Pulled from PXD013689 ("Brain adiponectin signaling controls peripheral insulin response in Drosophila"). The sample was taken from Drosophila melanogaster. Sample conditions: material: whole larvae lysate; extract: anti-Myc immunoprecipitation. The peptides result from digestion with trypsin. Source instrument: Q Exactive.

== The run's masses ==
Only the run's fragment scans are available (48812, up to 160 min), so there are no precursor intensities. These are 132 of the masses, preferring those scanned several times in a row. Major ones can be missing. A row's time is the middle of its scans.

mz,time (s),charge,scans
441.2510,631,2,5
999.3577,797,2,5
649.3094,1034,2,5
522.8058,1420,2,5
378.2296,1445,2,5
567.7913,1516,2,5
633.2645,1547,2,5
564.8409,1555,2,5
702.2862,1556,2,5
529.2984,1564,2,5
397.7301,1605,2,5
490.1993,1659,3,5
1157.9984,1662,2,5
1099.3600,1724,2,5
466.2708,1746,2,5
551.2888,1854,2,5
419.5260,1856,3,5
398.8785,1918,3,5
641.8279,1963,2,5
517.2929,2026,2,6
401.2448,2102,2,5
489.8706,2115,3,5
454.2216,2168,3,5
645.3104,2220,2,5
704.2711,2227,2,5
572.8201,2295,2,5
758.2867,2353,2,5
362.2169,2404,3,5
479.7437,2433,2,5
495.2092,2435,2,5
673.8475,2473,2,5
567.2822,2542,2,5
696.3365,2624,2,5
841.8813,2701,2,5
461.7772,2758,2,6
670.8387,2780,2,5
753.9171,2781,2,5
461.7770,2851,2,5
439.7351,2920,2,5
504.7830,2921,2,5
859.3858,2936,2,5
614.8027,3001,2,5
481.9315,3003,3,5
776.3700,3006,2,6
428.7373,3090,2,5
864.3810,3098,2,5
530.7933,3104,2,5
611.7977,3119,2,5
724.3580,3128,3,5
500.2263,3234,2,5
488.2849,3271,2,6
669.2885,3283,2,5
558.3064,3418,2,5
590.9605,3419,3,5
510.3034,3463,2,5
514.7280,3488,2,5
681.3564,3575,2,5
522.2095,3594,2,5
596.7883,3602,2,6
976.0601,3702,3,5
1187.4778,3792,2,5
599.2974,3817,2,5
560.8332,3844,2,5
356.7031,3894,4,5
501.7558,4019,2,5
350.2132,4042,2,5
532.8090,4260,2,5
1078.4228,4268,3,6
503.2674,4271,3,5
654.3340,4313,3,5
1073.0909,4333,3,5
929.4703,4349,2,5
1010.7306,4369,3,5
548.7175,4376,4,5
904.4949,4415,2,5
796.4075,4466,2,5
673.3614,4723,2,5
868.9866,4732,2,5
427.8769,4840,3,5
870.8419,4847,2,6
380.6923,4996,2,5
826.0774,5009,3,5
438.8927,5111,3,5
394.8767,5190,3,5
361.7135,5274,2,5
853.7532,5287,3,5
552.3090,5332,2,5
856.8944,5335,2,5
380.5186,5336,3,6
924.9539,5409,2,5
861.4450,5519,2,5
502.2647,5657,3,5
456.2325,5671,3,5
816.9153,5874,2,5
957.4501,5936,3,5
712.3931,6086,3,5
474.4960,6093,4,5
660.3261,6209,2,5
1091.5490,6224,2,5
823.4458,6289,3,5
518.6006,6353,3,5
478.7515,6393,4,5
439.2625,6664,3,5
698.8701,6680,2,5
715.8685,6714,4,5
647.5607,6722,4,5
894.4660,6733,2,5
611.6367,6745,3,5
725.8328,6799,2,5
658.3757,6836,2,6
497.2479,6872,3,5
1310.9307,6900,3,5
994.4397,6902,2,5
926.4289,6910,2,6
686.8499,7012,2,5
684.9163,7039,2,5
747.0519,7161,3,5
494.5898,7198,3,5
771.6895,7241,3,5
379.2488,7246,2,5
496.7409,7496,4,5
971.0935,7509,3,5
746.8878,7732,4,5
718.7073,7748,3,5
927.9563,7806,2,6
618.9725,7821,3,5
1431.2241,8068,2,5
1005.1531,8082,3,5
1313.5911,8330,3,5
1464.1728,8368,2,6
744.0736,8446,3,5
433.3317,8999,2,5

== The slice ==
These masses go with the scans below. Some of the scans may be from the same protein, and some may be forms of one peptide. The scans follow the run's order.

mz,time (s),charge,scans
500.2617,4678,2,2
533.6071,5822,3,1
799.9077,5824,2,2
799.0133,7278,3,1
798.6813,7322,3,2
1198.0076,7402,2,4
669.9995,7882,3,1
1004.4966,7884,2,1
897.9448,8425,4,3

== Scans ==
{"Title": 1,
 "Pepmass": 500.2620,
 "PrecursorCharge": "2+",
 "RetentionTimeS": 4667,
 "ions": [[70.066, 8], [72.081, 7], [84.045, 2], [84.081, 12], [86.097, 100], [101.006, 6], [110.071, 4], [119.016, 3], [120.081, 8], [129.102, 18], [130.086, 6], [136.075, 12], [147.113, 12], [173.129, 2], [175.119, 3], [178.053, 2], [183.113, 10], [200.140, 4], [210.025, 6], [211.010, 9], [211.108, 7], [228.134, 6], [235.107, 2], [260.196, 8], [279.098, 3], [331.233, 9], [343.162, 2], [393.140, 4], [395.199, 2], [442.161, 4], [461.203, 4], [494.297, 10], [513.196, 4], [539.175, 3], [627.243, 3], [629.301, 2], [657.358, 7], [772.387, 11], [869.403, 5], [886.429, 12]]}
Peak identities: 84.08 (immonium K-NH3), 86.10 (immonium L/I), 129.10 (y1-H2O), 130.09 (y1-NH3), 136.08 (immonium Y), 147.11 (y1), 200.14 (a2), 211.11 (b2-NH3), 228.13 (b2), 235.11 (int(YA)), 260.20 (y2), 279.10 (int(DY)), 331.23 (y3), 343.16 (b3), 393.14 (int(NDY)), 442.16 (int(DYY)), 494.30 (y4), 513.20 (int(DYYA)), 657.36 (y5), 772.39 (y6), 869.40 (y7-NH3), 886.43 (y7)
Proposed peptide: LNDYYALK
How sure: 99%
Lower-ranked matches: none found
From: Protein smoothened (smo, P91682)

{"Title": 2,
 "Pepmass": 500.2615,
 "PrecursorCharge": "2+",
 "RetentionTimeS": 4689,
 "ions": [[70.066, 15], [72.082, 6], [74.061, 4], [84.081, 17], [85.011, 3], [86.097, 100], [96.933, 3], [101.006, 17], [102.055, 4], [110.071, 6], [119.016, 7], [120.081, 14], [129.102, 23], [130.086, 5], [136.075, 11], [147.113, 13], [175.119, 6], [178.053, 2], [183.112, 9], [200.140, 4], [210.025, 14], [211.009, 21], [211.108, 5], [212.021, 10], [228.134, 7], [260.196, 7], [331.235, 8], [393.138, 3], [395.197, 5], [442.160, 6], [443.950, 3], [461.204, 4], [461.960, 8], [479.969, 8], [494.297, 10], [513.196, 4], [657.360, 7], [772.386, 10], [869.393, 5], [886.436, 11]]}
Same precursor as scan 1 and at about the same time. The peaks in common include that scan's b2, y1, y2, y3, y4, y5, y6 and y7.
Peak identities: 84.08 (immonium K-NH3), 86.10 (immonium L/I), 129.10 (y1-H2O), 130.09 (y1-NH3), 136.08 (immonium Y), 147.11 (y1), 200.14 (a2), 211.11 (b2-NH3), 228.13 (b2), 260.20 (y2), 331.24 (y3), 393.14 (int(NDY)), 442.16 (int(DYY)), 494.30 (y4), 513.20 (int(DYYA)), 657.36 (y5), 772.39 (y6), 886.44 (y7)
Proposed peptide: LNDYYALK
How sure: 99%
Lower-ranked matches: none found
From: Protein smoothened (smo, P91682)

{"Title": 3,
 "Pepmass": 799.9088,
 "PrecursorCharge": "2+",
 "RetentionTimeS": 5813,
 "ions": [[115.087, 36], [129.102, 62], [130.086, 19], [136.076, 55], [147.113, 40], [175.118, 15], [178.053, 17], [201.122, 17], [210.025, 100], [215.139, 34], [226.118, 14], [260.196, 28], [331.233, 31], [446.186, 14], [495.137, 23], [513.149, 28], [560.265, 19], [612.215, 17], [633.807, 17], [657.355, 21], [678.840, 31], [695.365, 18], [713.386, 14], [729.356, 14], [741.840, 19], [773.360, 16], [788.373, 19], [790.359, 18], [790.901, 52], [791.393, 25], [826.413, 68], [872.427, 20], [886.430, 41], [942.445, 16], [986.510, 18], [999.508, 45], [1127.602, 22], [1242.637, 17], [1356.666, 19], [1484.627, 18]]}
Relative to scan 1, the neutral mass is about 599.29 Da heavier. Shared peaks include that scan's y1, y2, y3, y5 and y7. Shifted by that mass: scan 1's b3 to 942.45 (b8 here).
Peak identities: 129.10 (y1-H2O), 130.09 (y1-NH3), 136.08 (immonium Y), 147.11 (y1), 215.14 (a2), 260.20 (y2), 331.23 (y3), 657.36 (y5), 678.84 (y11++), 695.37 (b6-H2O), 713.39 (b6), 790.90 (precursor-H2O++), 791.39 (precursor-NH3++), 886.43 (y7), 942.45 (b8), 999.51 (y8), 1127.60 (y9), 1242.64 (y10), 1356.67 (y11)
Proposed peptide: ELNDKLNDYYALK
How sure: 99%
Lower-ranked matches: none found
From: Protein smoothened (smo, P91682)

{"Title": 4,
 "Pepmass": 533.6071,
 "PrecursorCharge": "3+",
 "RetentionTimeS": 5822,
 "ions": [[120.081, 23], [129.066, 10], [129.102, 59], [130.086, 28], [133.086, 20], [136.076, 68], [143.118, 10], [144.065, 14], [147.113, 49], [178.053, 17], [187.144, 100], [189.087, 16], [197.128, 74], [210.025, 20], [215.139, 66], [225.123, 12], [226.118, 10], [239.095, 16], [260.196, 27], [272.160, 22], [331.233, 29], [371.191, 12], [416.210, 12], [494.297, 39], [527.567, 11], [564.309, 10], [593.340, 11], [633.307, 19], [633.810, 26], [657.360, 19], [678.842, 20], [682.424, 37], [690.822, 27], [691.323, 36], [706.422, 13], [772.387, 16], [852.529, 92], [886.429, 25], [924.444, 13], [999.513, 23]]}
The same neutral mass as scan 3, in a different charge state and at about the same time. Recurring here: scan 3's y1, y2, y3, y5, y7, y8 and y11++.
Peak identities: 129.10 (y1-H2O), 130.09 (y1-NH3), 136.08 (immonium Y), 147.11 (y1), 215.14 (a2), 225.12 (b2-H2O), 260.20 (y2), 331.23 (y3), 494.30 (y4), 564.31 (y9++), 657.36 (y5), 678.84 (y11++), 772.39 (y6), 886.43 (y7), 924.44 (b8-H2O), 999.51 (y8)
Proposed peptide: ELNDKLNDYYALK
How sure: 99%
Lower-ranked matches: none found
From: Protein smoothened (smo, P91682)

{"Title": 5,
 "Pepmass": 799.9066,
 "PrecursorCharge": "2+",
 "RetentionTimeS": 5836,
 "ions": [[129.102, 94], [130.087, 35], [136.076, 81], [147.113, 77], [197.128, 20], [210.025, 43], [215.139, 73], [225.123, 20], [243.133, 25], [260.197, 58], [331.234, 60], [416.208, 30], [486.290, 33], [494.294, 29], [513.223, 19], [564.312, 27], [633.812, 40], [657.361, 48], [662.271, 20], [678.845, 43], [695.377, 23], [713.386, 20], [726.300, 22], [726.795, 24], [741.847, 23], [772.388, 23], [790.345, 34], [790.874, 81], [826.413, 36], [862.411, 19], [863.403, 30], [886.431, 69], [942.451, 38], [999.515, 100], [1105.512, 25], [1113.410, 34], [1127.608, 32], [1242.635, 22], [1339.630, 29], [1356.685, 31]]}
Same neutral mass as scan 4, in a different charge state and at about the same time. Recurring here: scan 4's y3, y4, y5, y6, y7, y8, y9++ and y11++.
Peak identities: 129.10 (y1-H2O), 130.09 (y1-NH3), 136.08 (immonium Y), 147.11 (y1), 215.14 (a2), 225.12 (b2-H2O), 243.13 (b2), 260.20 (y2), 331.23 (y3), 494.29 (y4), 564.31 (y9++), 657.36 (y5), 678.85 (y11++), 695.38 (b6-H2O), 713.39 (b6), 772.39 (y6), 886.43 (y7), 942.45 (b8), 999.52 (y8), 1105.51 (b9), 1127.61 (y9), 1242.64 (y10), 1339.63 (b11), 1356.69 (y11)
Proposed peptide: ELNDKLNDYYALK
How sure: 99%
Lower-ranked matches: none found
From: Protein smoothened (smo, P91682)

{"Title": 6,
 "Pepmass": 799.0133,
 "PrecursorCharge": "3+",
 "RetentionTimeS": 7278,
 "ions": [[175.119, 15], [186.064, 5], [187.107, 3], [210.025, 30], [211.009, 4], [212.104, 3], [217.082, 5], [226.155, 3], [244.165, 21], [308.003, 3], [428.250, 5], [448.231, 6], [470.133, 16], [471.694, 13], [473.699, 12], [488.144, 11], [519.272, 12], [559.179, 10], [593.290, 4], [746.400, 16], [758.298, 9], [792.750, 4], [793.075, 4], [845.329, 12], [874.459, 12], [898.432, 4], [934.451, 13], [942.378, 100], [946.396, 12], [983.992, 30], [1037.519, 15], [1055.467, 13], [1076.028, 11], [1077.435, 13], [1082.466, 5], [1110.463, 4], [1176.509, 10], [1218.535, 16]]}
Peak identities: 175.12 (y1), 471.69 (y7++), 473.70 (b8++), 758.30 (y5), 845.33 (y6), 942.38 (y7), 946.40 (b8), 1055.47 (y8), 1077.44 (b9), 1110.46 (b18++), 1176.51 (b10), 1218.54 (y9)
Proposed peptide: C(cam)EKINGEDMVYLPSYEMC(cam)R at M+1
How sure: 90%
Lower-ranked matches: none found
From: Protein smoothened (smo, P91682)

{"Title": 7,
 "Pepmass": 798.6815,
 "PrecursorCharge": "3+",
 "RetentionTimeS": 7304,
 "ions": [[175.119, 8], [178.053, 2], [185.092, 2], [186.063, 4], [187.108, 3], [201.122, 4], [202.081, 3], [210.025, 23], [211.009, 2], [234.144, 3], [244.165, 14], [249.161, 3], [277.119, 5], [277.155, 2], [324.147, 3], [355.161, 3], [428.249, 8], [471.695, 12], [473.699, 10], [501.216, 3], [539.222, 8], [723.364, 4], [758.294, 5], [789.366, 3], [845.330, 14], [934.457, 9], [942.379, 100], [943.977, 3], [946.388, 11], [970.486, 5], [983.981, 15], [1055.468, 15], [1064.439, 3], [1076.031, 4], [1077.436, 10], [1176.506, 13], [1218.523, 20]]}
Peak identities: 175.12 (y1), 185.09 (int(PS)), 249.16 (int(YL-CO)), 277.16 (int(YL)), 471.70 (y7++), 473.70 (b8++), 539.22 (b9++), 758.29 (y5), 845.33 (y6), 942.38 (y7), 946.39 (b8), 1055.47 (y8), 1077.44 (b9), 1176.51 (b10), 1218.52 (y9)
Proposed peptide: C(cam)EKINGEDMVYLPSYEMC(cam)R
How sure: 90%
Lower-ranked matches: none found
From: Protein smoothened (smo, P91682)

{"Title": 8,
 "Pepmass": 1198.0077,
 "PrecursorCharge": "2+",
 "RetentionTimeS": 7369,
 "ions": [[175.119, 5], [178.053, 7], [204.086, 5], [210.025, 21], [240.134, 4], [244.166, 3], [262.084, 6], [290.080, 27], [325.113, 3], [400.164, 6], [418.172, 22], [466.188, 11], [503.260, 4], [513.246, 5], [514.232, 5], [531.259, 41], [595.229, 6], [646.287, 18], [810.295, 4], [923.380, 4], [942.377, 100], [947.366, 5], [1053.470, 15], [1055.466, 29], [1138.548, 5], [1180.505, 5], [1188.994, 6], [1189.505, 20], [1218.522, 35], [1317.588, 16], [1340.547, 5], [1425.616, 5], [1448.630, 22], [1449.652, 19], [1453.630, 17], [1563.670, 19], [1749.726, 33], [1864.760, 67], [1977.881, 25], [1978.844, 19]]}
Against scan 7, this peptide measures about 0.98 Da heavier. Recurring here: scan 7's y1, y7, y8 and y9. Moved by the same mass: scan 7's b8 to 947.37.
Peak identities: 175.12 (y1), 262.08 (a2), 290.08 (b2), 400.16 (b3-H2O), 418.17 (b3), 466.19 (y3), 503.26 (a4), 513.25 (b4-H2O), 514.23 (b4-NH3), 531.26 (b4), 595.23 (y4), 646.29 (b5), 942.38 (y7), 947.37 (b8), 1053.47 (y17++), 1055.47 (y8), 1188.99 (precursor-H2O++), 1189.51 (precursor-NH3++), 1218.52 (y9), 1317.59 (y10), 1340.55 (b11), 1448.63 (y11), 1453.63 (b12), 1563.67 (y12), 1749.73 (y14), 1864.76 (y15)
Proposed peptide: C(cam)EKIN(deam)GEDMVYLPSYEMC(cam)R
How sure: 99%
Lower-ranked matches: none found
From: Protein smoothened (smo, P91682)

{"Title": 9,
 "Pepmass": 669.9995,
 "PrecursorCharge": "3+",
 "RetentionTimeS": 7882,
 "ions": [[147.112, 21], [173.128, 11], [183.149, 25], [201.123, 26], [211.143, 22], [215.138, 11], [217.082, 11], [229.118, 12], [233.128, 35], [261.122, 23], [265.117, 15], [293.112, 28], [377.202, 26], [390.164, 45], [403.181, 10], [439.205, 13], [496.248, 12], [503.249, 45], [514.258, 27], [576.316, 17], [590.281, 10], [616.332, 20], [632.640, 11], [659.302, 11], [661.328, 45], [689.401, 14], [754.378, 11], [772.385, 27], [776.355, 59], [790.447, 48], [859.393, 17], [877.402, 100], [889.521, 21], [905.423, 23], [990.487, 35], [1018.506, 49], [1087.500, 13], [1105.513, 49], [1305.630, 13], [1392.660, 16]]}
Peak identities: 147.11 (y1), 173.13 (int(LS-CO)), 183.15 (a2), 201.12 (int(LS)), 211.14 (b2), 215.14 (int(LT)), 217.08 (int(TD)), 229.12 (int(LD)), 233.13 (int(PY-CO)), 261.12 (int(PY)), 265.12 (int(YE-CO)), 293.11 (int(YE)), 377.20 (y3), 390.16 (int(PYE)), 403.18 (int(SSLD)), 439.21 (y7++), 496.25 (y4-H2O), 503.25 (b4), 514.26 (y4), 590.28 (int(PYELS)), 616.33 (b5), 661.33 (y5), 772.39 (b7-H2O), 776.36 (y6), 859.39 (y7-H2O), 877.40 (y7), 990.49 (y8), 1018.51 (b9), 1087.50 (y9-H2O), 1105.51 (y9), 1305.63 (y11), 1392.66 (y12)
Proposed peptide: LPYELSSLDLTDFHTEK
How sure: 99%
Lower-ranked matches: none found
From: Protein smoothened (smo, P91682)

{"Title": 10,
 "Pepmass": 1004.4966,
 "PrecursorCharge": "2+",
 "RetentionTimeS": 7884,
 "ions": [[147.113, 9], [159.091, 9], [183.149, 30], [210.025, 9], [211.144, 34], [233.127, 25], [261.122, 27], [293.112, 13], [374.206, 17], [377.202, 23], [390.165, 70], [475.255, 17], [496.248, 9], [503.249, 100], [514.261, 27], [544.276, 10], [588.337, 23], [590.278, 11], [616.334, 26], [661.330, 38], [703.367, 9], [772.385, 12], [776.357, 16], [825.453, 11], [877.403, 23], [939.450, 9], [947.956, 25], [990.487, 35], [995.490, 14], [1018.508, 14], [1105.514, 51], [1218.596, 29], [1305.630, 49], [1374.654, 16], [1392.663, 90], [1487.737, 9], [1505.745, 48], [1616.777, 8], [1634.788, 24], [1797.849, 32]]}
The same neutral mass as scan 9, in a different charge state and at about the same time. Recurring here: that scan's y4, y5, y6, y7, y8, y9, y11 and y12.
Peak identities: 147.11 (y1), 183.15 (a2), 211.14 (b2), 233.13 (int(PY-CO)), 261.12 (int(PY)), 293.11 (int(YE)), 374.21 (b3), 377.20 (y3), 390.17 (int(PYE)), 475.26 (a4), 496.25 (y4-H2O), 503.25 (b4), 514.26 (y4), 588.34 (a5), 590.28 (int(PYELS)), 616.33 (b5), 661.33 (y5), 703.37 (b6), 772.39 (b7-H2O), 776.36 (y6), 877.40 (y7), 939.45 (y16-NH3++), 947.96 (y16++), 990.49 (y8), 995.49 (precursor-H2O++), 1018.51 (b9), 1105.51 (y9), 1218.60 (y10), 1305.63 (y11), 1374.65 (y12-H2O), 1392.66 (y12), 1487.74 (y13-H2O), 1505.75 (y13), 1616.78 (y14-H2O), 1634.79 (y14), 1797.85 (y15)
Proposed peptide: LPYELSSLDLTDFHTEK
How sure: 99%
Lower-ranked matches: none found
From: Protein smoothened (smo, P91682)

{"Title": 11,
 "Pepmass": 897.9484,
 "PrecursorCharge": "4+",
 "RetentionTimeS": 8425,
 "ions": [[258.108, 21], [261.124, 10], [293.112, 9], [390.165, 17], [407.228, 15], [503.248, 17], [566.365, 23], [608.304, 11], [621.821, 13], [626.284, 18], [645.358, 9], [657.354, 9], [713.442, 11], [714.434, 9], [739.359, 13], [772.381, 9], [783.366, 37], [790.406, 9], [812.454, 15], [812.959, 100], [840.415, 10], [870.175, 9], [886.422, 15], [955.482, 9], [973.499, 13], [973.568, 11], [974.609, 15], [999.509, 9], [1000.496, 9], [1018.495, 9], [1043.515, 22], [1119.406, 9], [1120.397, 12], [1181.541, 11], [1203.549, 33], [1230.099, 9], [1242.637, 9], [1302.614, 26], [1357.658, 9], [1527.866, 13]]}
Relative to scan 3, the neutral mass is about 1989.96 Da heavier. The peaks in common include that scan's y5, y7, y8 and y10.
Peak identities: 503.25 (b4), 621.82 (y10++), 657.35 (y5), 772.38 (y6), 790.41 (b7), 886.42 (y7), 999.51 (y8), 1000.50 (b9-H2O), 1018.50 (b9), 1242.64 (y10), 1357.66 (y11)
Proposed peptide: LPYELSSLDLTDFHTEKELN(deam)DKLNDYYALK
How sure: 85%
Lower-ranked matches: other (prob. 15%)
From: Protein smoothened (smo, P91682)

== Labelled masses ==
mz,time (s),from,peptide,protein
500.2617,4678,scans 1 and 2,LNDYYALK,smo
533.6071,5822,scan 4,ELNDKLNDYYALK,smo
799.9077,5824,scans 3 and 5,ELNDKLNDYYALK,smo
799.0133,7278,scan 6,C(cam)EKINGEDMVYLPSYEMC(cam)R at M+1,smo
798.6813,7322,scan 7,C(cam)EKINGEDMVYLPSYEMC(cam)R,smo
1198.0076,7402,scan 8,C(cam)EKIN(deam)GEDMVYLPSYEMC(cam)R,smo
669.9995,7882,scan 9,LPYELSSLDLTDFHTEK,smo
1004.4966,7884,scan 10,LPYELSSLDLTDFHTEK,smo
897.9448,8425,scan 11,LPYELSSLDLTDFHTEKELN(deam)DKLNDYYALK,smo

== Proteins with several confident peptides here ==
- Scans 1, 2, 3, 4, 5, 6, 7, 8, 9, 10 and 11: 5 peptides of Protein smoothened (smo, P91682). These scans cover residues 105-134 and 155-173 of its 1036 residues.